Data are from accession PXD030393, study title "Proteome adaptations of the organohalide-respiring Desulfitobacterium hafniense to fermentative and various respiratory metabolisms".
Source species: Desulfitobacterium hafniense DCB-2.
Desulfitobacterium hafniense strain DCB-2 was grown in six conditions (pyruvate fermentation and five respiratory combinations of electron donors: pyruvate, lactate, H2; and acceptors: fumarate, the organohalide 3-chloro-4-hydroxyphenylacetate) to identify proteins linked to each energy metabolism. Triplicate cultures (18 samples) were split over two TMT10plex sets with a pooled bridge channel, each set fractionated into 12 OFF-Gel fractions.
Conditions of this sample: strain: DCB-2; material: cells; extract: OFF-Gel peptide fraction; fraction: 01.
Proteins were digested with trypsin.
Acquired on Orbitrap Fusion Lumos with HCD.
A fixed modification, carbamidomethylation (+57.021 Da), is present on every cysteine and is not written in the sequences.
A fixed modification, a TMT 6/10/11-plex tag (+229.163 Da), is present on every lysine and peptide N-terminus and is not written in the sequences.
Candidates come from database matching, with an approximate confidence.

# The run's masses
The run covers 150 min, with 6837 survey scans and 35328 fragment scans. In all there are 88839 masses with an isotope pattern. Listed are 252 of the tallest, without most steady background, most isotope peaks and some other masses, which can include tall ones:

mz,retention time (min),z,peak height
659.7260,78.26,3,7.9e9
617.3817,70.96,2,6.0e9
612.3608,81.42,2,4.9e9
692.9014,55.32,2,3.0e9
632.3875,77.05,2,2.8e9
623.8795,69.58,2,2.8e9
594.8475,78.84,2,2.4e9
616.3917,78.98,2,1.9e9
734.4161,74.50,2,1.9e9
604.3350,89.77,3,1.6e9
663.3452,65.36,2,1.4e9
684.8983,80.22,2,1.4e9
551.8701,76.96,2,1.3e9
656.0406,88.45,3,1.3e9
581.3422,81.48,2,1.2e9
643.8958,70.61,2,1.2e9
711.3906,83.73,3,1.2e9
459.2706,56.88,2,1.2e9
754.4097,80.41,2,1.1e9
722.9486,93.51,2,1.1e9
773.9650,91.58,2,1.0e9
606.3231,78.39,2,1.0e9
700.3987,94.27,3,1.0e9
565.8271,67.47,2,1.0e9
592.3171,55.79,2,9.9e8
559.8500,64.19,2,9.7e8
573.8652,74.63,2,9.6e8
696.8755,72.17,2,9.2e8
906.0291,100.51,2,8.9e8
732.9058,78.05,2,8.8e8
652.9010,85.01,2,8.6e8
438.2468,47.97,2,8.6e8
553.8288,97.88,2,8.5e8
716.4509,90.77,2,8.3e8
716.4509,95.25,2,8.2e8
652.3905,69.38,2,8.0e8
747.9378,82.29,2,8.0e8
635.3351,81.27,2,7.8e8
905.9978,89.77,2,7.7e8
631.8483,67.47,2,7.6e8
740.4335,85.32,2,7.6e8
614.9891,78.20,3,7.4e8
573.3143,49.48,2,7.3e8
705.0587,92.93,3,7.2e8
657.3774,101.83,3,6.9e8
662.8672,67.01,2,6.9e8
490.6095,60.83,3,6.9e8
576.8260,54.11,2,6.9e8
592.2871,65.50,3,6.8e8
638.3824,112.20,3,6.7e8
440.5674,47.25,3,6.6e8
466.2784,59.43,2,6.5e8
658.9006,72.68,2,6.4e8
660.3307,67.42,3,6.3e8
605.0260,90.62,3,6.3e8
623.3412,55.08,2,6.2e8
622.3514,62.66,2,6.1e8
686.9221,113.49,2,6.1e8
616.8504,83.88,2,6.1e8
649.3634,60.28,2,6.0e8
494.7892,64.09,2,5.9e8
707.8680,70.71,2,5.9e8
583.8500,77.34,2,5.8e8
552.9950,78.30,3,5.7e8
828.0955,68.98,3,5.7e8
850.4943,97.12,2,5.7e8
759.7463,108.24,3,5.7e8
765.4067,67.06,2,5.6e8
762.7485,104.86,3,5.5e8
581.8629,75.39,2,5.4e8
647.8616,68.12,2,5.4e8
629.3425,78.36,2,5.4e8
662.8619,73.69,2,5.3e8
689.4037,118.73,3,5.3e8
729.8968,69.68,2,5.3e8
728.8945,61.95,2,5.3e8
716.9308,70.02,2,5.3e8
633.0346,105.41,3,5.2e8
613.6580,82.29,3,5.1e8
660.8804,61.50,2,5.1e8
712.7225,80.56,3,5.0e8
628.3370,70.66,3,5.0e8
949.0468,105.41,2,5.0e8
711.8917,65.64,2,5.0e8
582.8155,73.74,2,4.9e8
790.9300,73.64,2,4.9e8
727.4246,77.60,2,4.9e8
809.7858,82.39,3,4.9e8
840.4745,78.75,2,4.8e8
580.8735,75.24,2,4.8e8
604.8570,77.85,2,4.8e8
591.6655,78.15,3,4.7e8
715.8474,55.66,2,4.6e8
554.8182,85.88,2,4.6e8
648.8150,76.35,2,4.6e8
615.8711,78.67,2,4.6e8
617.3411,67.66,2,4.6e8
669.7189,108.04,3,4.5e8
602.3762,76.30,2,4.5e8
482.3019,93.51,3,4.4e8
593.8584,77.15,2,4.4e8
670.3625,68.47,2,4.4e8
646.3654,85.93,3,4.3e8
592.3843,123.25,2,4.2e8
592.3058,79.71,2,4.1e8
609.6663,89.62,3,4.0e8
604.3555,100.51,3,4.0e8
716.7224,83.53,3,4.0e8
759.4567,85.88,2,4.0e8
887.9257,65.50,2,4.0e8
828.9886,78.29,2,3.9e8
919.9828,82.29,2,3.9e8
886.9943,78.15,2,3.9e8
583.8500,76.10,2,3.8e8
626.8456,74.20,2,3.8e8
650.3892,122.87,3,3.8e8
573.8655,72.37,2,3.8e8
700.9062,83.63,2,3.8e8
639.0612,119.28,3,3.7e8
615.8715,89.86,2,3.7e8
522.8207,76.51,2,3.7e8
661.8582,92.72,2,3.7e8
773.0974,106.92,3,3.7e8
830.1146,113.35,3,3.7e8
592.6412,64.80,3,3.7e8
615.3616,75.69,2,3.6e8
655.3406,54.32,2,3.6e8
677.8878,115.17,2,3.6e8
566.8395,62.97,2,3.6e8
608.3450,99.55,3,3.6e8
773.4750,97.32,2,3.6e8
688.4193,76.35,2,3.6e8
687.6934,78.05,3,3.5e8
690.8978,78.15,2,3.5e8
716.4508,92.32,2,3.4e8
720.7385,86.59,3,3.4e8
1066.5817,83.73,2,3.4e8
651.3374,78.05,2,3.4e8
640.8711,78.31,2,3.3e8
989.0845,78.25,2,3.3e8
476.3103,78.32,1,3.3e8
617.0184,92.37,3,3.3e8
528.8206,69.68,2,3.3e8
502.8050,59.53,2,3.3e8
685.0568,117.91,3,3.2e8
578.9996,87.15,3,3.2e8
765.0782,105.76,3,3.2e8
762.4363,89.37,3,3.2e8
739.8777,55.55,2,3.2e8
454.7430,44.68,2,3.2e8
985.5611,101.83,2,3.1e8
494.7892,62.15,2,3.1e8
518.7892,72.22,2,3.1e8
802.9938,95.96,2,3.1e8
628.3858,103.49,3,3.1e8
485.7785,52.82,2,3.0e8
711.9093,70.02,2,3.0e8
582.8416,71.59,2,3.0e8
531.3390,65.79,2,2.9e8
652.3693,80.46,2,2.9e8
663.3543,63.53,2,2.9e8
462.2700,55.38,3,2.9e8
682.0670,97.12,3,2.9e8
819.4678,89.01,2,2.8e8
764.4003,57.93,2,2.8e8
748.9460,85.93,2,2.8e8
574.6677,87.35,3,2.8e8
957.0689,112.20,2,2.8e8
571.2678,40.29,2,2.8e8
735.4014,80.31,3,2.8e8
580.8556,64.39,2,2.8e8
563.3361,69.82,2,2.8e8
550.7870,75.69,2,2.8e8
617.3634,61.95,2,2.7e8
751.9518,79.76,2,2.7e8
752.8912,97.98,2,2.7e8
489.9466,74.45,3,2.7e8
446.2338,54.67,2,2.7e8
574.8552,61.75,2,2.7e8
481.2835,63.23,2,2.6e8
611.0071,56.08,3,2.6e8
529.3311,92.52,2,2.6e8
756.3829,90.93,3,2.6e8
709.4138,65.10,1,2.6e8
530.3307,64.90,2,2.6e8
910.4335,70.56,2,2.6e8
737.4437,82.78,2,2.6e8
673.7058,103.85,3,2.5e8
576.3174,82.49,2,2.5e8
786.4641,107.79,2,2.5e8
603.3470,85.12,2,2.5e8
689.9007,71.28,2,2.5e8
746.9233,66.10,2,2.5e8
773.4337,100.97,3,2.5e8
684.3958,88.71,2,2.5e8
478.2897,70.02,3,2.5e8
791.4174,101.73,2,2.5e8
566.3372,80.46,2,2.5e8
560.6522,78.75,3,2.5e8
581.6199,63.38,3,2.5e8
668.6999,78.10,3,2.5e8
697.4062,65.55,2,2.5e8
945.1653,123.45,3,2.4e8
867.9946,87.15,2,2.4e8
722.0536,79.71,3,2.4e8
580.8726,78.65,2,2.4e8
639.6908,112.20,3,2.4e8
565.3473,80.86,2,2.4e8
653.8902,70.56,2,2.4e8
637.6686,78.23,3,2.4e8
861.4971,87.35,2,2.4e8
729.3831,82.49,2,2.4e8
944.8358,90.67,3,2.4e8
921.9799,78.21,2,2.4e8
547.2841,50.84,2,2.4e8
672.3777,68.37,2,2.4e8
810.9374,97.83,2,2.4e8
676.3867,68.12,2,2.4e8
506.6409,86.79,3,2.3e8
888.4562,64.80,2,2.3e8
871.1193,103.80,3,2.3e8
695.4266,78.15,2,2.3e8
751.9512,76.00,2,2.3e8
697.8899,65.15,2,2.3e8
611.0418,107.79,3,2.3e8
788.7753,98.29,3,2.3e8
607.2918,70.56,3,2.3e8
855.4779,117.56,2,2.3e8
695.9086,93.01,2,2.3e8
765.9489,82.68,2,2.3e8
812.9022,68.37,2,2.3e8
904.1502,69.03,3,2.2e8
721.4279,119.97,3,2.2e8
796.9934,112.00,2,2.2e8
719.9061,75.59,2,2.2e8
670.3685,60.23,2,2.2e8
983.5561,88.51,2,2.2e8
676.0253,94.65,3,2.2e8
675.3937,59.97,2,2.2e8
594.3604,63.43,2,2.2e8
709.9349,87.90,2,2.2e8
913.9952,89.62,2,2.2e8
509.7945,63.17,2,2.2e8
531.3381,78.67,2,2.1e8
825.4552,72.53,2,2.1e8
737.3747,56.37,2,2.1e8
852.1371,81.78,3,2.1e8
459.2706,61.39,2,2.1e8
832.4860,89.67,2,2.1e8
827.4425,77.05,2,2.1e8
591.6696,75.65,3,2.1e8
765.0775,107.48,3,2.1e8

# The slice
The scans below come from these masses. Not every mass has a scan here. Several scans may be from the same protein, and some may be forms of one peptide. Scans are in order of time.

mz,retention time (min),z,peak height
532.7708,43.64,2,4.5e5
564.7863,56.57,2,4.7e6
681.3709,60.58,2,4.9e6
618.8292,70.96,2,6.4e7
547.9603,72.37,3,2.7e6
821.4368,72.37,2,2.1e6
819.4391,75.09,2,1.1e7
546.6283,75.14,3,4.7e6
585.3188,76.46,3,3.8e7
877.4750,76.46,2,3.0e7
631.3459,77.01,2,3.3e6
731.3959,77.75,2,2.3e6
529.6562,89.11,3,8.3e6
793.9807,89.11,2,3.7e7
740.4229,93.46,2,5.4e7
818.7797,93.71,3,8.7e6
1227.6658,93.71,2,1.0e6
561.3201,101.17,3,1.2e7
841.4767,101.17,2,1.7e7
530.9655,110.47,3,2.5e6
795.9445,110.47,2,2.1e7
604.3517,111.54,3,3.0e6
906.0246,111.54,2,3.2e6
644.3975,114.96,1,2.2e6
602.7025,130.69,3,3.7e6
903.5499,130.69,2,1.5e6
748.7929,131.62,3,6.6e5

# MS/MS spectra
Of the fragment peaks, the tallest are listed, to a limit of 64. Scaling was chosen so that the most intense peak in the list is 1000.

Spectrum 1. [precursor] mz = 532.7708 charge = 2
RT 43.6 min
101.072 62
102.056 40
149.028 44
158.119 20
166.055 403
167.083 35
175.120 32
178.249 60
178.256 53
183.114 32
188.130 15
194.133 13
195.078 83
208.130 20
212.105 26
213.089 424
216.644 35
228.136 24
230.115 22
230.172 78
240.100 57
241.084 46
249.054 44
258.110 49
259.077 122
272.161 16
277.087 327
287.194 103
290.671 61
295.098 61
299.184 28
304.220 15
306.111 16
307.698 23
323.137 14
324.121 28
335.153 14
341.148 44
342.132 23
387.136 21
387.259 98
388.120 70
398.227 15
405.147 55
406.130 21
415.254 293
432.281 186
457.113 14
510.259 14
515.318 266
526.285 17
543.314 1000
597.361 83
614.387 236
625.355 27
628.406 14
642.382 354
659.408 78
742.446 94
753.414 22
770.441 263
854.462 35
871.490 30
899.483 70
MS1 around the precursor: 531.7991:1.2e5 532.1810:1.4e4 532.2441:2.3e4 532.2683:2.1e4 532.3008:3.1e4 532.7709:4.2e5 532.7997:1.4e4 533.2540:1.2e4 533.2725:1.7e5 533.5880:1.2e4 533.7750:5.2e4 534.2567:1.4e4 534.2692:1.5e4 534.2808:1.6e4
Leading candidate: GQQVQEM[+15.9949] (confidence 99%)
Fragment assignments: 543.314: b(3)+ | 166.055: y(1)+ | 642.382: b(4)+ | 277.087: y(2)-H2O+ | 415.254: b(2)+ | 515.318: a(3)+ | 770.441: b(5)+ | 614.387: a(4)+ | 287.194: b(1)+ | 387.259: a(2)+ | 742.446: a(5)+ | 230.172: cleaved tag | 899.483: b(6)+ | 101.072: Imm-Q | 295.098: y(2)+ | 240.100: int QE-H2O | 405.147: y(3)-H2O+ | 258.110: int QE | 102.056: Imm-E | 871.490: a(6)+ | 625.355: b(4)-NH3+ | 228.136: int QV | 230.115: int QE-CO | 753.414: b(5)-NH3+ | 406.130: y(3)-NH3+ | 526.285: b(3)-NH3+ | 398.227: b(2)-NH3+

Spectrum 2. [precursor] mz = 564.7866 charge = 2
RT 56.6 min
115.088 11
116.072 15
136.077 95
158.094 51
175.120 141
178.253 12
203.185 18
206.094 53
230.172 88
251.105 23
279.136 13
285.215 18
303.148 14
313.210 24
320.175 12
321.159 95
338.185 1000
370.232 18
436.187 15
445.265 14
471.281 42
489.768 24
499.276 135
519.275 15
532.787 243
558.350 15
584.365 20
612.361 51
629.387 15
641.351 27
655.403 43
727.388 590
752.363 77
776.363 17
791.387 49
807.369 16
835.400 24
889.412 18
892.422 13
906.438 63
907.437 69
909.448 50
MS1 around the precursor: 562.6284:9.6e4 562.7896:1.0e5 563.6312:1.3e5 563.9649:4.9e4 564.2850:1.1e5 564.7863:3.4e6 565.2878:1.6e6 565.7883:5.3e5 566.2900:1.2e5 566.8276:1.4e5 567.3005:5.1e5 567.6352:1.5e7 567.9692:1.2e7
Leading candidate: M[+15.9949]GEIDYR (confidence 95%)
Fragment assignments: 338.185: y(2)+ | 175.120: y(1)+ | 321.159: y(2)-NH3+ | 136.077: Imm-Y | 230.172: cleaved tag | 752.363: y(6)+ | 158.094: y(1)-NH3+ | 791.387: b(5)+ | 436.187: y(3)-NH3+ | 320.175: y(2)-H2O+

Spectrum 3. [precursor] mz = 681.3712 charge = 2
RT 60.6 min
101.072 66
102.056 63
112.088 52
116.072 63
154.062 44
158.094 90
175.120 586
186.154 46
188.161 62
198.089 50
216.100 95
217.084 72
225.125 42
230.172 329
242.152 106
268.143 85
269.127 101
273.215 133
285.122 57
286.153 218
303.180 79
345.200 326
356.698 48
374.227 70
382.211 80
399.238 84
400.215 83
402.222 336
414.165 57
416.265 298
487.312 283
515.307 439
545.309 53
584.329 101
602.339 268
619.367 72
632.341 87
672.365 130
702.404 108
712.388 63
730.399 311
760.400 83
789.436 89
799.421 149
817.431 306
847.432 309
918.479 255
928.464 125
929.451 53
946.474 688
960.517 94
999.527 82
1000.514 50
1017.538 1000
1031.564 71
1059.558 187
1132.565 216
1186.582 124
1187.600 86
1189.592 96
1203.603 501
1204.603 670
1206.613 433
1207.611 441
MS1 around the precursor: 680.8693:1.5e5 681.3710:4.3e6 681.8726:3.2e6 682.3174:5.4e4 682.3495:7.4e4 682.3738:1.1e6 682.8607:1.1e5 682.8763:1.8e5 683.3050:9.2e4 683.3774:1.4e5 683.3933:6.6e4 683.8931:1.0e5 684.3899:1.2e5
Leading candidate: N[+0.9840]GISQSELQR (confidence 99%)
Fragment assignments: 1017.538: y(9)+ | 946.474: b(7)+ | 175.120: y(1)+ | 515.307: b(3)+ | 402.222: b(2)+ | 230.172: cleaved tag | 345.200: b(1)+ | 730.399: b(5)+ | 847.432: y(7)+ | 817.431: b(6)+ | 416.265: y(3)+ | 487.312: a(3)+ | 602.339: b(4)+ | 918.479: a(7)+ | 286.153: y(2)-NH3+ | 1059.558: b(8)+ | 799.421: b(6)-H2O+ | 672.365: parent-H2O++ | 928.464: b(7)-H2O+ | 702.404: a(5)+ | 242.152: int LQ | 584.329: b(4)-H2O+ | 216.100: int SQ | 960.517: y(8)+ | 158.094: y(1)-NH3+ | 789.436: a(6)+ | 632.341: y(5)+ | 399.238: y(3)-NH3+ | 760.400: y(6)+ | 999.527: y(9)-H2O+ | 303.180: y(2)+ | 217.084: int SE | 1031.564: a(8)+ | 374.227: a(2)+ | 101.072: Imm-Q | 712.388: b(5)-H2O+ | 102.056: Imm-E | 545.309: y(4)+ | 929.451: b(7)-NH3+ | 112.088: Imm-R-NH3 | 198.089: int SQ-H2O | 1000.514: y(9)-NH3+

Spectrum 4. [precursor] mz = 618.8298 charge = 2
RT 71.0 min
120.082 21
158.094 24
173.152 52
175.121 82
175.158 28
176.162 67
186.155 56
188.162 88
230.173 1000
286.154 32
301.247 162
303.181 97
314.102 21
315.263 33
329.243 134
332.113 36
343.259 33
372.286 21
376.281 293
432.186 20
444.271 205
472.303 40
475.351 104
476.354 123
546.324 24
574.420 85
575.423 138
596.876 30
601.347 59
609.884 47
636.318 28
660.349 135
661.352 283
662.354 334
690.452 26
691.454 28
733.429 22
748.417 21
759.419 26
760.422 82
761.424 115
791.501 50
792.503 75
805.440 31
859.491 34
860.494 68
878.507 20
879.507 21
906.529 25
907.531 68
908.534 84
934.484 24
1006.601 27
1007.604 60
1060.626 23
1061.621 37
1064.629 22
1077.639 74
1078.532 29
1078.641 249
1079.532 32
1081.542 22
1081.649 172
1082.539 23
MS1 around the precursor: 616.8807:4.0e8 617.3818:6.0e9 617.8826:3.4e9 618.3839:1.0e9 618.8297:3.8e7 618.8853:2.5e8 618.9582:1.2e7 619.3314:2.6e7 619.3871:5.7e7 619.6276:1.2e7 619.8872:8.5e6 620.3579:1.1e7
Leading candidate: IEEFGEQR (confidence 90%)
Fragment assignments: 230.173: cleaved tag | 303.181: y(2)+ | 175.121: y(1)+ | 601.347: b(3)+ | 472.303: b(2)+ | 343.259: b(1)+ | 315.263: a(1)+ | 286.154: y(2)-NH3+ | 805.440: b(5)+ | 636.318: y(5)+ | 934.484: b(6)+ | 158.094: y(1)-NH3+ | 120.082: Imm-F | 748.417: b(4)+

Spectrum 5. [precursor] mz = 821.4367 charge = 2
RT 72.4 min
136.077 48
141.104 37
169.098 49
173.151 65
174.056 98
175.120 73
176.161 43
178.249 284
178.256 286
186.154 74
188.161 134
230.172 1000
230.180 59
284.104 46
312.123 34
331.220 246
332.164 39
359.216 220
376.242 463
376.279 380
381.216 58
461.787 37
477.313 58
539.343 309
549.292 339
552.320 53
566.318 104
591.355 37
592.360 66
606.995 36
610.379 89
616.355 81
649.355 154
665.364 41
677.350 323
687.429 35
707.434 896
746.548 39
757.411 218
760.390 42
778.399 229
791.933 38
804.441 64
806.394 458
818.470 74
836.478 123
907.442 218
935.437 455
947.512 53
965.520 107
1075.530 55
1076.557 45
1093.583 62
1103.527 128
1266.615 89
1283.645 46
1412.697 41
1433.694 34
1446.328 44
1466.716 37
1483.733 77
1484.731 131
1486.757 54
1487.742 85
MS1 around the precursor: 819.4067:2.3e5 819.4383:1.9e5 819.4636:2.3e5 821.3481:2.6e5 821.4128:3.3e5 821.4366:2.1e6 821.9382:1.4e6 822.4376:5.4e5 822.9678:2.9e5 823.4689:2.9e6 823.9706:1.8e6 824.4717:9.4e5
Leading candidate: EW[+3.9949]QEEPAYK (confidence 90%)
Fragment assignments: 230.172: cleaved tag | 707.434: y(4)+ | 806.394: b(4)+ | 935.437: b(5)+ | 376.279: y(1)+ | 549.292: b(2)+ | 677.350: b(3)+ | 539.343: y(2)+ | 331.220: a(1)+ | 778.399: a(4)+ | 359.216: b(1)+ | 907.442: a(5)+ | 649.355: a(3)+ | 1103.527: b(7)+ | 836.478: y(5)+ | 965.520: y(6)+ | 610.379: y(3)+ | 818.470: y(5)-H2O+ | 1093.583: y(7)+ | 1075.530: a(7)+ | 947.512: y(6)-H2O+ | 169.098: int PA | 136.077: Imm-Y | 1283.645: y(8)+ | 1076.557: y(7)-NH3+ | 332.164: int PAY | 141.104: int PA-CO

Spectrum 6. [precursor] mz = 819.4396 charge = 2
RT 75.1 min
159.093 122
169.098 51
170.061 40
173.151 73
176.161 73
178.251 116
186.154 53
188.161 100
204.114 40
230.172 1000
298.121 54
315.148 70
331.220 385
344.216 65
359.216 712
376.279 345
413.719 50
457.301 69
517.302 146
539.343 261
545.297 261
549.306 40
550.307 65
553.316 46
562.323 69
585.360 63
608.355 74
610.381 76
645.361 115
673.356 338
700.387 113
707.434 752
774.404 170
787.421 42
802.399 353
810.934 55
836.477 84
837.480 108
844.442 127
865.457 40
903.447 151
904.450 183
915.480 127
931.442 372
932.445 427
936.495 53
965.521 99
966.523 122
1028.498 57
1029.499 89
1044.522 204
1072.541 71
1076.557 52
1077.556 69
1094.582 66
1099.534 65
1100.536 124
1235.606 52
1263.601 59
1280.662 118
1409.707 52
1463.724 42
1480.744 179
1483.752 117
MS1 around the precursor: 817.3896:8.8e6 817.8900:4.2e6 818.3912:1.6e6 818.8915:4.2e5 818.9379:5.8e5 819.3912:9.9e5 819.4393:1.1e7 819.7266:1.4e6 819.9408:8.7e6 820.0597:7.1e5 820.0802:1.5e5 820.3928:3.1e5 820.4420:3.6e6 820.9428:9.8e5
Relative to scan 5, the neutral mass is about 3.99 Da lighter. The peaks in common include that scan's b(1)+, y(1)+, y(2)+, y(3)+, y(4)+, y(5)+ and y(6)+. Shifted by that mass: that scan's b(2)+ to 545.297, b(3)+ to 673.356, b(4)+ to 802.399, b(5)+ to 931.442, b(7)+ to 1099.534.
Leading candidate: EWQEEPAYK (confidence 99%)
Fragment assignments: 230.172: cleaved tag | 707.434: y(4)+ | 359.216: b(1)+ | 932.445: b(5)+ 13C | 331.220: a(1)+ | 931.442: b(5)+ | 802.399: b(4)+ | 376.279: y(1)+ | 673.356: b(3)+ | 545.297: b(2)+ | 539.343: y(2)+ | 774.404: a(4)+ | 903.447: a(5)+ | 517.302: a(2)+ | 159.093: Imm-W | 645.361: a(3)+ | 965.521: y(6)+ | 836.477: y(5)+ | 610.381: y(3)+ | 315.148: int WQ | 1077.556: y(7)-NH3+ 13C | 1099.534: b(7)+ | 1028.498: b(6)+ | 1076.557: y(7)-NH3+ | 169.098: int PA

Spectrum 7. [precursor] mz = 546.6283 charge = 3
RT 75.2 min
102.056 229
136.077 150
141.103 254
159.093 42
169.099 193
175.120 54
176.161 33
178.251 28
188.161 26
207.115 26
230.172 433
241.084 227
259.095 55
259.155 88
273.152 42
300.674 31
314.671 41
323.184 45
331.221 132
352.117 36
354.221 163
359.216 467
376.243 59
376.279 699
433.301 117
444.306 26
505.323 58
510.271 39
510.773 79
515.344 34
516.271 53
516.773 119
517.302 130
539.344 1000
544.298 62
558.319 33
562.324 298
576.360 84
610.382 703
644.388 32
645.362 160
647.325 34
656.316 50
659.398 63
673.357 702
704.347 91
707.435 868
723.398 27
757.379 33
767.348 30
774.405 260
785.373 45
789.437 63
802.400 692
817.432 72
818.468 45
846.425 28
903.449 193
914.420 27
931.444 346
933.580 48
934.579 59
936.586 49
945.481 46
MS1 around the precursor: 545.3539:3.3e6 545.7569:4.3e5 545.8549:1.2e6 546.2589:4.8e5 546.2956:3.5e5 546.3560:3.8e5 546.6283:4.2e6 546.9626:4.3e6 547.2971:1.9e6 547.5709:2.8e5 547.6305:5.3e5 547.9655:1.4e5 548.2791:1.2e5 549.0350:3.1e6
The same neutral mass as scan 6, at another charge and at about the same time. The peaks in common include that scan's b(1)+, b(3)+, b(4)+, b(5)+, y(1)+, y(2)+, y(3)+ and y(4)+.
Leading candidate: EWQEEPAYK (confidence 99%)
Fragment assignments: 539.344: y(2)+ | 707.435: y(4)+ | 610.382: y(3)+ | 673.357: b(3)+ | 376.279: y(1)+ | 802.400: b(4)+ | 359.216: b(1)+ | 230.172: cleaved tag | 931.444: b(5)+ | 774.405: a(4)+ | 141.103: int PA-CO | 102.056: Imm-E | 241.084: int EE-H2O | 903.449: a(5)+ | 169.099: int PA | 354.221: y(4)++ | 645.362: a(3)+ | 136.077: Imm-Y | 331.221: a(1)+ | 517.302: a(2)+ | 259.095: int EE | 785.373: b(4)-NH3+ | 818.468: y(5)-H2O+ | 159.093: Imm-W | 914.420: b(5)-NH3+

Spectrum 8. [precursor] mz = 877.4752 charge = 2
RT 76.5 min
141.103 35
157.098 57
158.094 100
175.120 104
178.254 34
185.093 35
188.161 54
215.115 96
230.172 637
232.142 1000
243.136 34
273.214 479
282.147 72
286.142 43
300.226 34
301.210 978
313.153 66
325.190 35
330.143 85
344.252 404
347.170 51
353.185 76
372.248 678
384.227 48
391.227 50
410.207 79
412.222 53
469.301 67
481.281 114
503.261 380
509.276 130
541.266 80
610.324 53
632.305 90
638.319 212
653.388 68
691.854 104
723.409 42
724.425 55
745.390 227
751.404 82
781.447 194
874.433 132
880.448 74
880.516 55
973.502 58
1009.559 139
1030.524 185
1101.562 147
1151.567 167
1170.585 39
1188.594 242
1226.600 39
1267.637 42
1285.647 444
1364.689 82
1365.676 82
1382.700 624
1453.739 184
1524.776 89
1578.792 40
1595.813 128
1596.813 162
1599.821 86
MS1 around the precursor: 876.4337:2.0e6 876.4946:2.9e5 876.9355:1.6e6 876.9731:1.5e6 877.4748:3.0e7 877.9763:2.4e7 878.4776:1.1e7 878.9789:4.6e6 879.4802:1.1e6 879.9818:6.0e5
Leading candidate: AAPPSAGVEIEGVDGR (confidence 99%)
Fragment assignments: 232.142: y(2)+ | 301.210: b(1)+ | 372.248: b(2)+ | 230.172: cleaved tag | 1382.700: y(14)+ | 273.214: a(1)+ | 1285.647: y(13)+ | 344.252: a(2)+ | 503.261: y(5)+ | 1188.594: y(12)+ | 745.390: y(7)+ | 781.447: b(7)+ | 1030.524: y(10)+ | 1453.739: y(15)+ | 1101.562: y(11)+ | 1009.559: b(9)+ | 874.433: y(8)+ | 509.276: int PPSAGV | 691.854: y(14)++ | 175.120: y(1)+ | 158.094: y(1)-NH3+ | 215.115: y(2)-NH3+ | 632.305: y(6)+ | 330.143: y(3)-NH3+ | 1364.689: y(14)-H2O+ | 1365.676: y(14)-NH3+ | 541.266: int PSAGVE | 410.207: int PPSAG | 353.185: int APPS | 282.147: int PPS | 653.388: b(5)+ | 469.301: b(3)+ | 313.153: int PSAG | 973.502: y(9)+ | 157.098: int GV | 724.425: b(6)+ | 880.516: b(8)+ | 412.222: int PSAGV | 347.170: y(3)+ | 286.142: int GVE | 1267.637: y(13)-H2O+ | 1170.585: y(12)-H2O+ | 185.093: int PS | 243.136: int EI

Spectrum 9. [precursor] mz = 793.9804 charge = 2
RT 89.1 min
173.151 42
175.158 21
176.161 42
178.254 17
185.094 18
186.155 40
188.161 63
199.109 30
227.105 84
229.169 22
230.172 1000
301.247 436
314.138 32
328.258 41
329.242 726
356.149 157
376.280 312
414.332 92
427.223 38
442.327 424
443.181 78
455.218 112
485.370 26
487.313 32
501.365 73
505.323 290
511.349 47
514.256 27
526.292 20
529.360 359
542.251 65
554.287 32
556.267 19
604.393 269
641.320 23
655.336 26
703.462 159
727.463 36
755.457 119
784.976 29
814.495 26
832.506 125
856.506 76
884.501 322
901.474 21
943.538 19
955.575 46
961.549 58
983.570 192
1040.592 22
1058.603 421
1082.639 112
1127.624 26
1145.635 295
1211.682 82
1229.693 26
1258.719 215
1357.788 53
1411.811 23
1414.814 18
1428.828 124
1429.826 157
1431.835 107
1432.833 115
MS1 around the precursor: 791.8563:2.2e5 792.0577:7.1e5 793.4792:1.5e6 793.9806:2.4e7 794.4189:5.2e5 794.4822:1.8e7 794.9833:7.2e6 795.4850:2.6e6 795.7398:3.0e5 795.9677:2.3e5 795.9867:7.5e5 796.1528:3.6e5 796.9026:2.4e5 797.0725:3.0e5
Leading candidate: VISPEEVVEK (confidence 99%)
Fragment assignments: 230.172: cleaved tag | 329.242: b(1)+ | 301.247: a(1)+ | 442.327: b(2)+ | 1058.603: y(7)+ | 529.360: b(3)+ | 884.501: b(6)+ | 376.280: y(1)+ | 1145.635: y(8)+ | 505.323: y(2)+ | 604.393: y(3)+ | 1258.719: y(9)+ | 983.570: b(7)+ | 703.462: y(4)+ | 356.149: int PEE | 832.506: y(5)+ | 755.457: b(5)+ | 1082.639: b(8)+ | 455.218: int PEEV | 414.332: a(2)+ | 227.105: int PE | 1211.682: b(9)+ | 443.181: int SPEE | 856.506: a(6)+ | 501.365: a(3)+ | 961.549: y(6)+ | 511.349: b(3)-H2O+ | 955.575: a(7)+ | 427.223: int ISPE | 727.463: a(5)+ | 554.287: int PEEVV | 487.313: y(2)-H2O+ | 314.138: int SPE | 199.109: int PE-CO | 784.976: parent-H2O++ | 1127.624: y(8)-H2O+ | 814.495: y(5)-H2O+ | 1040.592: y(7)-H2O+ | 943.538: y(6)-H2O+ | 185.094: int SP

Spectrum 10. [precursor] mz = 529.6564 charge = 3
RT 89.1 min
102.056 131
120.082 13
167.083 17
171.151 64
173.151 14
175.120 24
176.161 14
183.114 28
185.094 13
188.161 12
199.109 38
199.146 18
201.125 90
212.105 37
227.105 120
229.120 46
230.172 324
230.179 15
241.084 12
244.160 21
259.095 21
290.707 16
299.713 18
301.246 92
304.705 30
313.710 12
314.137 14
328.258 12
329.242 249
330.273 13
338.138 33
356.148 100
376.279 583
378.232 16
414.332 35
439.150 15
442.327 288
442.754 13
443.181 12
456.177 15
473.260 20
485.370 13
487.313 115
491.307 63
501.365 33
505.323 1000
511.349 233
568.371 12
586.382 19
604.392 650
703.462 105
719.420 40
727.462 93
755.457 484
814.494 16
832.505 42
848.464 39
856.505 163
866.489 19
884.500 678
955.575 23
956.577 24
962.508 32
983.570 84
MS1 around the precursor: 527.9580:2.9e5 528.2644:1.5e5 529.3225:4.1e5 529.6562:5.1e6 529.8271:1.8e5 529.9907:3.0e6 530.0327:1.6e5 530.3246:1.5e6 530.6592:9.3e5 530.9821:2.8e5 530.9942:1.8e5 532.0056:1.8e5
The same neutral mass as scan 9, at another charge and at about the same time. The peaks in common include scan 9's b(5)+, b(6)+, b(7)+, y(1)+, y(2)+, y(3)+, y(4)+ and y(5)+.
Leading candidate: VISPEEVVEK (confidence 99%)
Fragment assignments: 505.323: y(2)+ | 884.500: b(6)+ | 604.392: y(3)+ | 376.279: y(1)+ | 755.457: b(5)+ | 230.172: cleaved tag | 442.327: b(2)+ | 329.242: b(1)+ | 511.349: b(3)-H2O+ | 856.505: a(6)+ | 102.056: Imm-E | 227.105: int PE | 487.313: y(2)-H2O+ | 703.462: y(4)+ | 356.148: int PEE | 727.462: a(5)+ | 301.246: a(1)+ | 201.125: int IS | 983.570: b(7)+ | 171.151: int VV-CO | 229.120: int EV | 832.505: y(5)+ | 199.109: int PE-CO | 414.332: a(2)+ | 338.138: int PEE-H2O | 501.365: a(3)+ | 183.114: int IS-H2O | 956.577: a(7)+ 13C | 955.575: a(7)+ | 259.095: int EE | 244.160: y(2)-H2O++ | 866.489: b(6)-H2O+ | 586.382: y(3)-H2O+ | 199.146: int VV | 167.083: int SP-H2O | 814.494: y(5)-H2O+ | 314.137: int SPE | 185.094: int SP | 241.084: int EE-H2O | 443.181: int SPEE

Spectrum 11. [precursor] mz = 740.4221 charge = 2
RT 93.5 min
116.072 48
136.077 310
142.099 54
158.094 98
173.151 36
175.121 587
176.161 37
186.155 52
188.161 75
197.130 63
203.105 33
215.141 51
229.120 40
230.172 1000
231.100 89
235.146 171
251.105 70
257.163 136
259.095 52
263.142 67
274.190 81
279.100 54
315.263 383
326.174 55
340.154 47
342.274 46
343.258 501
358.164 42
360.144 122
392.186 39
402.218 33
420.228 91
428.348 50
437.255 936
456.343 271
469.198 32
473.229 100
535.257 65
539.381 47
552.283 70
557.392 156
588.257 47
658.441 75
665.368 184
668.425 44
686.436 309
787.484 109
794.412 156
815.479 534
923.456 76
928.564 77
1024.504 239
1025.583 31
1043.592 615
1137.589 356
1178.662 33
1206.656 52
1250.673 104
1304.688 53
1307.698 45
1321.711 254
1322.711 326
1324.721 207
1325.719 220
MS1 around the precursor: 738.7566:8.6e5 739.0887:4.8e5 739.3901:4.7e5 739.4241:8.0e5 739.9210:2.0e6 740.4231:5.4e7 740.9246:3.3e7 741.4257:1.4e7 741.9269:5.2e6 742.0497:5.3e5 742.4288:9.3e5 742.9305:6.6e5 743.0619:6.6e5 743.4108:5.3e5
Leading candidate: IITEEIDYVR (confidence 99%)
Fragment assignments: 230.172: cleaved tag | 437.255: y(3)+ | 1043.592: b(7)+ | 175.121: y(1)+ | 815.479: b(5)+ | 343.258: b(1)+ | 315.263: a(1)+ | 1137.589: y(9)+ | 136.077: Imm-Y | 686.436: b(4)+ | 456.343: b(2)+ | 1024.504: y(8)+ | 665.368: y(5)+ | 235.146: int YV-CO | 557.392: b(3)+ | 794.412: y(6)+ | 257.163: y(2)-NH3+ | 360.144: int TEE | 787.484: a(5)+ | 473.229: int ITEE | 158.094: y(1)-NH3+ | 420.228: y(3)-NH3+ | 231.100: int TE | 274.190: y(2)+ | 928.564: b(6)+ | 923.456: y(7)+ | 658.441: a(4)+ | 251.105: int DY-CO | 552.283: y(4)+ | 263.142: int YV | 535.257: y(4)-NH3+ | 197.130: int IT-H2O | 279.100: int DY | 1206.656: b(8)+ | 259.095: int EE | 215.141: int IT | 428.348: a(2)+ | 539.381: b(3)-H2O+ | 340.154: int EID-H2O | 668.425: b(4)-H2O+ | 358.164: int EID | 229.120: int ID | 392.186: int IDY | 203.105: int TE-CO | 1178.662: a(8)+ | 1025.583: b(7)-H2O+

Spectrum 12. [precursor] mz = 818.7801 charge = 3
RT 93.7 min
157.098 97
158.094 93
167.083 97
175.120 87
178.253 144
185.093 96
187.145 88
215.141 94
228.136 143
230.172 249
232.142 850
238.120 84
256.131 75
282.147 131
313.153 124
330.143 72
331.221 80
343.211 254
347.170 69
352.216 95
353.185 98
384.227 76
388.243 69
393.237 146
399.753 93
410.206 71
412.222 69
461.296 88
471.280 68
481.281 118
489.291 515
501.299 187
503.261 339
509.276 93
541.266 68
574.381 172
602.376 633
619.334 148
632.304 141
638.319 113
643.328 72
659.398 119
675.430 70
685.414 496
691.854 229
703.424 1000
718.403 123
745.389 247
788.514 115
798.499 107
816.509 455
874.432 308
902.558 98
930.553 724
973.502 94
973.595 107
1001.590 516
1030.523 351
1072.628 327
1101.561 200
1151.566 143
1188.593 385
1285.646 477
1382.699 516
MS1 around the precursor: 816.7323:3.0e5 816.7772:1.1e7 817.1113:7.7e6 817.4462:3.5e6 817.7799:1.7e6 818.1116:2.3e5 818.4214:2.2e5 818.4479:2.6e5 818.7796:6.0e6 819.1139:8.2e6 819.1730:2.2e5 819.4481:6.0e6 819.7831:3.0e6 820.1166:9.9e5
Relative to scan 8, this peptide measures about 700.38 Da heavier. Shared peaks include that scan's y(8)+, y(9)+, y(10)+, y(11)+, y(12)+, y(13)+, y(14)+ and y(14)++. Moved by the same mass: that scan's b(1)+ to 1001.590 (b(8)+ here), b(2)+ to 1072.628 (b(9)+ here).
Leading candidate: TGTITLNAAPPSAGVEIEGVDGR (confidence 99%)
Fragment assignments: 703.424: b(5)+ | 232.142: y(2)+ | 930.553: b(7)+ | 602.376: b(4)+ | 1001.590: b(8)+ | 1382.699: y(14)+ | 489.291: b(3)+ | 685.414: b(5)-H2O+ | 1285.646: y(13)+ | 816.509: b(6)+ | 1188.593: y(12)+ | 1030.523: y(10)+ | 503.261: y(5)+ | 1072.628: b(9)+ | 874.432: y(8)+ | 230.172: cleaved tag | 745.389: y(7)+ | 691.854: y(14)++ | 1101.561: y(11)+ | 574.381: a(4)+ | 228.136: int LN | 632.304: y(6)+ | 282.147: int PPS | 313.153: int PSAG | 788.514: a(6)+ | 973.595: a(8)+ | 798.499: b(6)-H2O+ | 902.558: a(7)+ | 353.185: int APPS | 157.098: int GV | 167.083: int PS-H2O | 185.093: int PS | 973.502: y(9)+ | 215.141: int TI | 158.094: y(1)-NH3+ | 509.276: int PPSAGV | 187.145: int TI-CO | 461.296: a(3)+ | 175.120: y(1)+ | 238.120: int PSA-H2O | 331.221: b(1)+ | 256.131: int PSA | 643.328: y(13)++ | 330.143: y(3)-NH3+ | 410.206: int PPSAG | 675.430: a(5)+ | 388.243: b(2)+ | 412.222: int PSAGV | 347.170: y(3)+ | 541.266: int PSAGVE | 471.280: b(3)-H2O+

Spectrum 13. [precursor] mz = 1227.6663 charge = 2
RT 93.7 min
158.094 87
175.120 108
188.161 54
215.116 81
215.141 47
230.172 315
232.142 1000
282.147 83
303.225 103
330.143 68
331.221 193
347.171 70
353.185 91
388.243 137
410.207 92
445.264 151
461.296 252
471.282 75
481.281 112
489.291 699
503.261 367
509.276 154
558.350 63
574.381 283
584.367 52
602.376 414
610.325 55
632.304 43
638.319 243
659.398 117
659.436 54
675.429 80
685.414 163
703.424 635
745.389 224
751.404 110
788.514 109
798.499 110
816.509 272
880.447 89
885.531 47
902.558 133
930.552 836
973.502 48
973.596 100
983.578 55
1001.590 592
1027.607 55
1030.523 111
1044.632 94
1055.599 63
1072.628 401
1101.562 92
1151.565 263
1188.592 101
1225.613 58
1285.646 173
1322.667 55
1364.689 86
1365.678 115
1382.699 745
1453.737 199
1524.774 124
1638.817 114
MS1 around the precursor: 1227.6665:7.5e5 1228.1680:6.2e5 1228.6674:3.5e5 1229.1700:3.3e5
The same neutral mass as scan 12, at another charge and at about the same time. Recurring here: scan 12's y(6)+, y(7)+, y(9)+, y(10)+, y(11)+, y(12)+, y(13)+ and y(14)+.
Leading candidate: TGTITLNAAPPSAGVEIEGVDGR (confidence 99%)
Fragment assignments: 232.142: y(2)+ | 930.552: b(7)+ | 1382.699: y(14)+ | 489.291: b(3)+ | 703.424: b(5)+ | 1001.590: b(8)+ | 602.376: b(4)+ | 1072.628: b(9)+ | 503.261: y(5)+ | 230.172: cleaved tag | 574.381: a(4)+ | 816.509: b(6)+ | 461.296: a(3)+ | 745.389: y(7)+ | 1453.737: y(15)+ | 331.221: b(1)+ | 1285.646: y(13)+ | 685.414: b(5)-H2O+ | 509.276: int PPSAGV | 388.243: b(2)+ | 902.558: a(7)+ | 1524.774: y(16)+ | 1365.678: y(14)-NH3+ | 1638.817: y(17)+ | 1030.523: y(10)+ | 798.499: b(6)-H2O+ | 788.514: a(6)+ | 175.120: y(1)+ | 303.225: a(1)+ | 1188.592: y(12)+ | 973.596: a(8)+ | 1044.632: a(9)+ | 410.207: int PPSAG | 1101.562: y(11)+ | 353.185: int APPS | 158.094: y(1)-NH3+ | 1364.689: y(14)-H2O+ | 282.147: int PPS | 215.116: y(2)-NH3+ | 675.429: a(5)+ | 471.282: b(3)-H2O+ | 347.171: y(3)+ | 330.143: y(3)-NH3+ | 1055.599: b(9)-NH3+ | 983.578: b(8)-H2O+ | 584.367: b(4)-H2O+ | 973.502: y(9)+ | 215.141: int TI | 632.304: y(6)+

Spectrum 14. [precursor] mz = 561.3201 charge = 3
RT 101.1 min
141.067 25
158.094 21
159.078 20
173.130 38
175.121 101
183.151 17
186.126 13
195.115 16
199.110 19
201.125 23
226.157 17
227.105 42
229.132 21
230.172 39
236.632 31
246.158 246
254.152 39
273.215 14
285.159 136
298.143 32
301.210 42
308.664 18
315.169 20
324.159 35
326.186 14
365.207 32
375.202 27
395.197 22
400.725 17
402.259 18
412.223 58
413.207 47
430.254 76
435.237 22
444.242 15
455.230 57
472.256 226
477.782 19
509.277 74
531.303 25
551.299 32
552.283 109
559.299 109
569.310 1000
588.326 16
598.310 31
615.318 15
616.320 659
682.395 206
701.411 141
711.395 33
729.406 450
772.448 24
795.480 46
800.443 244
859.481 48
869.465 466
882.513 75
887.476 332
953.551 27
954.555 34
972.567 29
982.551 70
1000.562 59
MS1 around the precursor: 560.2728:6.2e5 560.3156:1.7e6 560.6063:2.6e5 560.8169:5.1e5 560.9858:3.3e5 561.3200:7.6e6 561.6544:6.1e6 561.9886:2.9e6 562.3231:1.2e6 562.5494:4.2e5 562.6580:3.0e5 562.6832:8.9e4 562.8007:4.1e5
Leading candidate: AEEGLASLLPPEAR (confidence 99%)
Fragment assignments: 569.310: y(5)+ | 616.320: b(4)+ | 869.465: b(7)-H2O+ | 729.406: b(5)+ | 887.476: b(7)+ | 246.158: y(2)+ | 800.443: b(6)+ | 472.256: y(4)+ | 682.395: y(6)+ | 701.411: a(5)+ | 285.159: y(5)++ | 559.299: b(3)+ | 552.283: y(5)-NH3+ | 175.121: y(1)+ | 430.254: b(2)+ | 882.513: y(8)+ | 982.551: b(8)-H2O+ | 1000.562: b(8)+ | 455.230: y(4)-NH3+ | 859.481: a(7)+ | 795.480: y(7)+ | 227.105: int PE | 301.210: b(1)+ | 230.172: cleaved tag | 173.130: int SL-CO | 324.159: int PPE | 711.395: b(5)-H2O+ | 298.143: int PEA | 551.299: y(5)-H2O+ | 598.310: b(4)-H2O+ | 236.632: y(4)++ | 972.567: a(8)+ | 375.202: y(3)+ | 953.551: y(9)+ | 531.303: a(3)+ | 141.067: int AS-H2O | 772.448: a(6)+ | 201.125: int SL | 395.197: int PPEA | 229.132: y(2)-NH3+ | 158.094: y(1)-NH3+ | 159.078: int AS | 199.110: int PE-CO | 402.259: a(2)+ | 588.326: a(4)+ | 195.115: int PP | 273.215: a(1)+

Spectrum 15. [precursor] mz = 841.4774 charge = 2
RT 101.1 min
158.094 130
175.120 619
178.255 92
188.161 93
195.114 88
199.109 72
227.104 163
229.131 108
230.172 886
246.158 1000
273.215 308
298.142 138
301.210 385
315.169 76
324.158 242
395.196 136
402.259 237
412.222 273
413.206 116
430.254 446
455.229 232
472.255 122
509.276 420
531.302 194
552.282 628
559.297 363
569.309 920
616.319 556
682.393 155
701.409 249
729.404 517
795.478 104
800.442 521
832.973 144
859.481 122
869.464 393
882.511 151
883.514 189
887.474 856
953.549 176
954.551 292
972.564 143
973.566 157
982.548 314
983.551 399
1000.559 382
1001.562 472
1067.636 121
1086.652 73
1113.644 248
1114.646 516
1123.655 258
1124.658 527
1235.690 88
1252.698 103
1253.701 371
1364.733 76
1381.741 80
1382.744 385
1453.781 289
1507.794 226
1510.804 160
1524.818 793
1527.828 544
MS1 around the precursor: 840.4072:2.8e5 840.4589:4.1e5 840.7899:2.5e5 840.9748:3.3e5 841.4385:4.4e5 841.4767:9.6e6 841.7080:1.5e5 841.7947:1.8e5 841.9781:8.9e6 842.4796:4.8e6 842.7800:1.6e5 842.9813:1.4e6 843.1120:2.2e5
The same neutral mass as scan 14, at another charge and at about the same time. Shared peaks include that scan's y(1)+, y(2)+, y(4)+, y(5)+, y(6)+, y(7)+, y(8)+ and y(9)+.
Leading candidate: AEEGLASLLPPEAR (confidence 99%)
Fragment assignments: 246.158: y(2)+ | 569.309: y(5)+ | 230.172: cleaved tag | 887.474: b(7)+ | 552.282: y(5)-NH3+ | 175.120: y(1)+ | 616.319: b(4)+ | 800.442: b(6)+ | 729.404: b(5)+ | 1001.562: b(8)+ 13C | 430.254: b(2)+ | 869.464: b(7)-H2O+ | 301.210: b(1)+ | 1000.559: b(8)+ | 559.297: b(3)+ | 982.548: b(8)-H2O+ | 273.215: a(1)+ | 1123.655: y(11)+ | 701.409: a(5)+ | 1113.644: b(9)+ | 324.158: int PPE | 402.259: a(2)+ | 455.229: y(4)-NH3+ | 531.302: a(3)+ | 953.549: y(9)+ | 227.104: int PE | 973.566: a(8)+ 13C | 682.393: y(6)+ | 882.511: y(8)+ | 972.564: a(8)+ | 298.142: int PEA | 395.196: int PPEA | 158.094: y(1)-NH3+ | 472.255: y(4)+ | 859.481: a(7)+ | 229.131: y(2)-NH3+ | 795.478: y(7)+ | 1252.698: y(12)+ | 195.114: int PP | 1381.741: y(13)+ | 199.109: int PE-CO

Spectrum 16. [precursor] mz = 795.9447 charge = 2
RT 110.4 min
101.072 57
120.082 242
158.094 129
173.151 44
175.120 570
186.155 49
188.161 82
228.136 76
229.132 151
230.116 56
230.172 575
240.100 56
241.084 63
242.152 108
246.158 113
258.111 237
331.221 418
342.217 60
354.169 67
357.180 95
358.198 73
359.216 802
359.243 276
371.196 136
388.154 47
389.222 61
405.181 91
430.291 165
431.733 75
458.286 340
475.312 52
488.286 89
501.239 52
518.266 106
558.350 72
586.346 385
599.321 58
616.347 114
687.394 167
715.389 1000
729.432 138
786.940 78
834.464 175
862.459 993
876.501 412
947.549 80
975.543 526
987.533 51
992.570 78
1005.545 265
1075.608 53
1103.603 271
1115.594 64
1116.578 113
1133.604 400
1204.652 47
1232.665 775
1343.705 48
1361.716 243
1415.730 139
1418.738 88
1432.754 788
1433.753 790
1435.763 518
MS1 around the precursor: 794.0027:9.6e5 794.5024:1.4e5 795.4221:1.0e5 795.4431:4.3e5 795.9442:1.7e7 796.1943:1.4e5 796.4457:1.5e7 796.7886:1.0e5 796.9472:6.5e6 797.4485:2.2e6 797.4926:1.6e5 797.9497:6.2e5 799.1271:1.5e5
Leading candidate: EVQEFLQEIAR (confidence 99%)
Fragment assignments: 715.389: b(4)+ | 862.459: b(5)+ | 359.216: b(1)+ | 1232.665: y(10)+ | 230.172: cleaved tag | 175.120: y(1)+ | 975.543: b(6)+ | 331.221: a(1)+ | 876.501: y(7)+ | 1133.604: y(9)+ | 586.346: b(3)+ | 458.286: b(2)+ | 359.243: y(3)+ | 1103.603: b(7)+ | 1005.545: y(8)+ | 120.082: Imm-F | 258.111: int QE | 834.464: a(5)+ | 687.394: a(4)+ | 430.291: a(2)+ | 229.132: y(2)-NH3+ | 729.432: y(6)+ | 371.196: int LQE | 158.094: y(1)-NH3+ | 616.347: y(5)+ | 1116.578: y(9)-NH3+ | 246.158: y(2)+ | 242.152: int LQ | 518.266: int QEFL | 357.180: int VQE | 405.181: int QEF | 488.286: y(4)+ | 947.549: a(6)+ | 786.940: parent-H2O++ | 228.136: int VQ | 558.350: a(3)+ | 1115.594: y(9)-H2O+ | 389.222: int FLQ | 342.217: y(3)-NH3+ | 599.321: y(5)-NH3+ | 101.072: Imm-Q | 230.116: int QE-CO | 240.100: int QE-H2O | 1075.608: a(7)+ | 987.533: y(8)-H2O+

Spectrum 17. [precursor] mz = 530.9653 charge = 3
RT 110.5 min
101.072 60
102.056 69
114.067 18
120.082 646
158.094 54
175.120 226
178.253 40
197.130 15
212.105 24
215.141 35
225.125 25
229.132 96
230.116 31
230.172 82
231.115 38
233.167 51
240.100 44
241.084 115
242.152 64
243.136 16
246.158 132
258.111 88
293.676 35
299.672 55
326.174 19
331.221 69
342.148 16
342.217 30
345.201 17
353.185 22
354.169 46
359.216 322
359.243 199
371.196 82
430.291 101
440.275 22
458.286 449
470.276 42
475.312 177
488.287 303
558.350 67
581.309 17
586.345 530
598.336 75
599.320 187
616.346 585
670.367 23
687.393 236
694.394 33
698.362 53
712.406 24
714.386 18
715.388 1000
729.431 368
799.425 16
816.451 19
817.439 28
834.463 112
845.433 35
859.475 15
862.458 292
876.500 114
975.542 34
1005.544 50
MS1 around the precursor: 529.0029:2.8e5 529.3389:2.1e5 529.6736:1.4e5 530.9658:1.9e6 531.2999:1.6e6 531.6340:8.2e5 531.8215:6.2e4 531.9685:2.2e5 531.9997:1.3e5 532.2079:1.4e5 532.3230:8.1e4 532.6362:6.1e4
Same neutral mass as scan 16, at another charge and at about the same time. Recurring here: that scan's y(1)+, y(2)+, y(3)+, y(4)+, y(5)+, y(6)+, y(7)+ and y(8)+.
Leading candidate: EVQEFLQEIAR (confidence 99%)
Fragment assignments: 715.388: b(4)+ | 120.082: Imm-F | 616.346: y(5)+ | 586.345: b(3)+ | 458.286: b(2)+ | 729.431: y(6)+ | 359.216: b(1)+ | 488.287: y(4)+ | 862.458: b(5)+ | 687.393: a(4)+ | 175.120: y(1)+ | 359.243: y(3)+ | 599.320: y(5)-NH3+ | 246.158: y(2)+ | 876.500: y(7)+ | 834.463: a(5)+ | 430.291: a(2)+ | 229.132: y(2)-NH3+ | 258.111: int QE | 230.172: cleaved tag | 371.196: int LQE | 598.336: y(5)-H2O+ | 331.221: a(1)+ | 102.056: Imm-E | 558.350: a(3)+ | 242.152: int LQ | 101.072: Imm-Q | 299.672: y(5)-H2O++ | 158.094: y(1)-NH3+ | 698.362: b(4)-NH3+ | 1005.544: y(8)+ | 240.100: int QE-H2O | 470.276: y(4)-H2O+ | 215.141: int EI-CO | 845.433: b(5)-NH3+ | 975.542: b(6)+ | 230.116: int QE-CO | 342.217: y(3)-NH3+ | 225.125: int EI-H2O | 712.406: y(6)-NH3+ | 353.185: int LQE-H2O | 440.275: b(2)-H2O+ | 243.136: int EI | 859.475: y(7)-NH3+

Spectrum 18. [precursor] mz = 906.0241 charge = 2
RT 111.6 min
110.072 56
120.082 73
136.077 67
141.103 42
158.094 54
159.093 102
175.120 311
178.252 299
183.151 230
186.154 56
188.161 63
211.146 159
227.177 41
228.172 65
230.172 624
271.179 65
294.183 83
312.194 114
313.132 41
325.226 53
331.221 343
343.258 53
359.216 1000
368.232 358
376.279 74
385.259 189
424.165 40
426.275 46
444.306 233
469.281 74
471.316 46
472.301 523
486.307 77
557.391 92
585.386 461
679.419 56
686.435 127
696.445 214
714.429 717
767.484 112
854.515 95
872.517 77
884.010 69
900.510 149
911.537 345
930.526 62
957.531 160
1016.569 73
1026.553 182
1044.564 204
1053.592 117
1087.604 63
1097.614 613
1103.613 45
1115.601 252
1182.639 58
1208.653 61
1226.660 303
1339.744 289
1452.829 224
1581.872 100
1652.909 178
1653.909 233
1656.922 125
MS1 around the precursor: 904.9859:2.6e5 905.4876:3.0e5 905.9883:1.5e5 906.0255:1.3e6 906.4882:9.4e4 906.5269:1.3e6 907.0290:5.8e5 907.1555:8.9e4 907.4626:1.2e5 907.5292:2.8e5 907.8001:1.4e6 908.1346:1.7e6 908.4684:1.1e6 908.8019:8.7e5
Leading candidate: EILEWGSAPLTPLR (confidence 99%)
Fragment assignments: 359.216: b(1)+ | 714.429: b(4)+ | 230.172: cleaved tag | 1097.614: y(10)+ | 472.301: b(2)+ | 585.386: b(3)+ | 368.232: y(3)-NH3+ | 911.537: y(9)+ | 331.221: a(1)+ | 175.120: y(1)+ | 1226.660: y(11)+ | 1339.744: y(12)+ | 1115.601: b(8)+ | 444.306: a(2)+ | 183.151: int PL-CO | 1452.829: y(13)+ | 696.445: y(6)+ | 1044.564: b(7)+ | 385.259: y(3)+ | 1026.553: b(7)-H2O+ | 957.531: b(6)+ | 211.146: int PL | 900.510: b(5)+ | 686.435: a(4)+ | 312.194: int PLT | 767.484: y(7)+ | 159.093: Imm-W | 854.515: y(8)+ | 557.391: a(3)+ | 294.183: int PLT-H2O | 872.517: a(5)+ | 486.307: y(4)+ | 469.281: y(4)-NH3+ | 1016.569: a(7)+ | 271.179: y(2)-NH3+ | 1087.604: a(8)+ | 1208.653: y(11)-H2O+ | 679.419: y(6)-NH3+ | 158.094: y(1)-NH3+ | 227.177: int IL

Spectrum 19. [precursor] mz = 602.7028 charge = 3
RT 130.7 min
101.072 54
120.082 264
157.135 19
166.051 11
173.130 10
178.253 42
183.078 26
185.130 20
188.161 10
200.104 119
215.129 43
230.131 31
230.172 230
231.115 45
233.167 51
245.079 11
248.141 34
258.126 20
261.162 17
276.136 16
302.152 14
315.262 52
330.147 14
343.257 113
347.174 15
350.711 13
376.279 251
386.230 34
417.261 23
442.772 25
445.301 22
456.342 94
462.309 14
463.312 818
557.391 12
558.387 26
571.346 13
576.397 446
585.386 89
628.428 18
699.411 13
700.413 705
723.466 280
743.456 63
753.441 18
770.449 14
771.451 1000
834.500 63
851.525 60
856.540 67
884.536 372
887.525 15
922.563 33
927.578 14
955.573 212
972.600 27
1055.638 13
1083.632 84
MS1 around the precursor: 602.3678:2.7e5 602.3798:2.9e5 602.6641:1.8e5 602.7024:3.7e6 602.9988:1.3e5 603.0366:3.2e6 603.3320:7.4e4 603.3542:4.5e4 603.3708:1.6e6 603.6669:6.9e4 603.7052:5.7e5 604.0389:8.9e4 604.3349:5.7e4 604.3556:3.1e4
Leading candidate: ILEDALAQFLSK (confidence 99%)
Fragment assignments: 771.451: b(5)+ | 463.312: y(2)+ | 700.413: b(4)+ | 576.397: y(3)+ | 884.536: b(6)+ | 723.466: y(4)+ | 120.082: Imm-F | 376.279: y(1)+ | 230.172: cleaved tag | 955.573: b(7)+ | 200.104: int AQ | 343.257: b(1)+ | 456.342: b(2)+ | 585.386: b(3)+ | 1083.632: b(8)+ | 856.540: a(6)+ | 743.456: a(5)+ | 834.500: y(5)-NH3+ | 851.525: y(5)+ | 101.072: Imm-Q | 315.262: a(1)+ | 233.167: int FL-CO | 248.141: int QF-CO | 922.563: y(6)+ | 558.387: y(3)-H2O+ | 417.261: y(5)-H2O++ | 445.301: y(2)-H2O+ | 185.130: int AL | 157.135: int AL-CO | 753.441: b(5)-H2O+ | 261.162: int FL | 276.136: int QF | 347.174: int AQF | 927.578: a(7)+ | 1055.638: a(8)+ | 557.391: a(3)+ | 245.079: int ED

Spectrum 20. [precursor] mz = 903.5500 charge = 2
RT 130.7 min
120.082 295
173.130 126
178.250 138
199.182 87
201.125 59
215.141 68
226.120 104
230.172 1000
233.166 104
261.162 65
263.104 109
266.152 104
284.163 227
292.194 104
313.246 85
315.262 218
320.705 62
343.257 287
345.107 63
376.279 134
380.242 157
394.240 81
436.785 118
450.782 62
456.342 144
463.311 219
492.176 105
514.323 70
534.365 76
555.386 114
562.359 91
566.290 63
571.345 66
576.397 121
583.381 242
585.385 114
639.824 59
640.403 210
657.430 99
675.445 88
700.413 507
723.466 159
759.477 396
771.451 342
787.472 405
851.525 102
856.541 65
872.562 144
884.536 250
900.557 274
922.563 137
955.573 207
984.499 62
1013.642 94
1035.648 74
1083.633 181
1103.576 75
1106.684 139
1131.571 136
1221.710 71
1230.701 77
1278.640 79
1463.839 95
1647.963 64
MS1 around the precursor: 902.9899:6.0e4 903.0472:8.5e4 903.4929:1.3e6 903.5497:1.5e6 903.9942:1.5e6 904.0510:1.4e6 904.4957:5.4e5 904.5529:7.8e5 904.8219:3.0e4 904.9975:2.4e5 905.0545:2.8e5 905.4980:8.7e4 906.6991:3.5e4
The same neutral mass as scan 19, in a different charge state and at about the same time. The peaks in common include scan 19's b(7)+, b(8)+, y(1)+, y(2)+, y(3)+, y(4)+, y(5)+ and y(6)+.
Leading candidate: ILEDALAQFLSK (confidence 99%)
Fragment assignments: 230.172: cleaved tag | 700.413: b(4)+ | 771.451: b(5)+ | 120.082: Imm-F | 343.257: b(1)+ | 884.536: b(6)+ | 463.311: y(2)+ | 315.262: a(1)+ | 955.573: b(7)+ | 1083.633: b(8)+ | 723.466: y(4)+ | 456.342: b(2)+ | 1106.684: y(8)+ | 922.563: y(6)+ | 376.279: y(1)+ | 576.397: y(3)+ | 585.385: b(3)+ | 851.525: y(5)+ | 1463.839: y(11)+ | 1230.701: b(9)+ | 1035.648: y(7)+ | 1221.710: y(9)+ | 856.541: a(6)+

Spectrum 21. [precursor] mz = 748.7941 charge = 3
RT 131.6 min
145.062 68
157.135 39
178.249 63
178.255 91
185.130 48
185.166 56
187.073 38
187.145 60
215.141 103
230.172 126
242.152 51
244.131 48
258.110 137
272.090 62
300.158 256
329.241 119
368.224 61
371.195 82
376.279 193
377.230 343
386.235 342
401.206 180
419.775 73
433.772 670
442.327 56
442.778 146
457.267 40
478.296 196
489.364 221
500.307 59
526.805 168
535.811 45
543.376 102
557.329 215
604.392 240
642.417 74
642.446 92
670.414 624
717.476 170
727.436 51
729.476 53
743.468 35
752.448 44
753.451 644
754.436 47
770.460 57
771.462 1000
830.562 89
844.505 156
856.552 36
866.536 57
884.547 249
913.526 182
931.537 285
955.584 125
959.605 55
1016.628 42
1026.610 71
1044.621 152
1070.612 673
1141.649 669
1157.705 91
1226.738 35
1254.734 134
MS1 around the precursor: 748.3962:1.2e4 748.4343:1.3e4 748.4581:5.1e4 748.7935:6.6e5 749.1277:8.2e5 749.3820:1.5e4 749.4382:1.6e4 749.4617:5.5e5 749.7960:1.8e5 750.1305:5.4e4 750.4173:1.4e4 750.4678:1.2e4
Leading candidate: VITVSDSLLQELIDLK (confidence 99%)
Fragment assignments: 931.537: b(7)+ | 604.392: y(3)+ | 489.364: y(2)+ | 376.279: y(1)+ | 913.526: b(7)-H2O+ | 717.476: y(4)+ | 844.505: b(6)+ | 1044.621: b(8)+ | 230.172: cleaved tag | 329.241: b(1)+ | 543.376: b(3)+ | 642.446: b(4)+ | 1157.705: b(9)+ | 830.562: y(5)+ | 371.195: int LQE | 1026.610: b(8)-H2O+ | 442.327: b(2)+ | 959.605: y(6)+ | 729.476: b(5)+ | 1016.628: a(8)+

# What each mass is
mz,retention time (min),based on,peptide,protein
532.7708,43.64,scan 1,GQQVQEM[+15.9949],Peptidase M16 domain protein (B8FQZ7)
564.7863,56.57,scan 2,M[+15.9949]GEIDYR,Hydantoinase/oxoprolinase (B8FWE8)
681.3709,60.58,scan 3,N[+0.9840]GISQSELQR,Peptidase M16 domain protein (B8FQZ7)
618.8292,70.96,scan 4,IEEFGEQR,Hydantoinase/oxoprolinase (B8FWE8)
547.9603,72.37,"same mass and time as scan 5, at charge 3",EW[+3.9949]QEEPAYK,Hydantoinase/oxoprolinase (B8FWE8)
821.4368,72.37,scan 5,EW[+3.9949]QEEPAYK,Hydantoinase/oxoprolinase (B8FWE8)
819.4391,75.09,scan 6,EWQEEPAYK,Hydantoinase/oxoprolinase (B8FWE8)
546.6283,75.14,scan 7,EWQEEPAYK,Hydantoinase/oxoprolinase (B8FWE8)
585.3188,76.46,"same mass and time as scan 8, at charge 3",AAPPSAGVEIEGVDGR,Flagellar hook protein FlgE (B8FTP1)
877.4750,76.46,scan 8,AAPPSAGVEIEGVDGR,Flagellar hook protein FlgE (B8FTP1)
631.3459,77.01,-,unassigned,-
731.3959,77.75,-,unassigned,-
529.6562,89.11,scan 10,VISPEEVVEK,Peptidase M16 domain protein (B8FQZ7)
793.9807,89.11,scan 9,VISPEEVVEK,Peptidase M16 domain protein (B8FQZ7)
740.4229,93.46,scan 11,IITEEIDYVR,Peptidase M16 domain protein (B8FQZ7)
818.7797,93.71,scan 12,TGTITLNAAPPSAGVEIEGVDGR,Flagellar hook protein FlgE (B8FTP1)
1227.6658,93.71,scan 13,TGTITLNAAPPSAGVEIEGVDGR,Flagellar hook protein FlgE (B8FTP1)
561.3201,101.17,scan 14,AEEGLASLLPPEAR,Hydantoinase/oxoprolinase (B8FWE8)
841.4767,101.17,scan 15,AEEGLASLLPPEAR,Hydantoinase/oxoprolinase (B8FWE8)
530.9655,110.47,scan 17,EVQEFLQEIAR,Hydantoinase/oxoprolinase (B8FWE8)
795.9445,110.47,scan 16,EVQEFLQEIAR,Hydantoinase/oxoprolinase (B8FWE8)
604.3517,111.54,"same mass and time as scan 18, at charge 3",EILEWGSAPLTPLR,Flagellar hook protein FlgE (B8FTP1)
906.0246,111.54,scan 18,EILEWGSAPLTPLR,Flagellar hook protein FlgE (B8FTP1)
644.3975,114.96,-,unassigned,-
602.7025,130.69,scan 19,ILEDALAQFLSK,Hydantoinase/oxoprolinase (B8FWE8)
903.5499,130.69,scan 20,ILEDALAQFLSK,Hydantoinase/oxoprolinase (B8FWE8)
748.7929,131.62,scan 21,VITVSDSLLQELIDLK,Flagellar hook protein FlgE (B8FTP1)

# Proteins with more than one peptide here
- Scans 1, 3, 9, 10 and 11: 4 peptides of Peptidase M16 domain protein (Dhaf_3667, B8FQZ7). These scans cover residues 13-22, 222-228, 325-334 and 367-376 of its 424 residues.
- Scans 2, 4, 5, 6, 7, 14, 15, 16, 17, 19 and 20: 6 peptides of Hydantoinase/oxoprolinase (Dhaf_2734, B8FWE8). These scans cover residues 102-108, 147-158, 355-368, 398-406, 479-486 and 497-507 of its 559 residues.
- Scans 8, 12, 13, 18 and 21: 4 peptides of Flagellar hook protein FlgE (Dhaf_4124, B8FTP1). These scans cover residues 146-159, 280-302 and 409-424 of its 426 residues.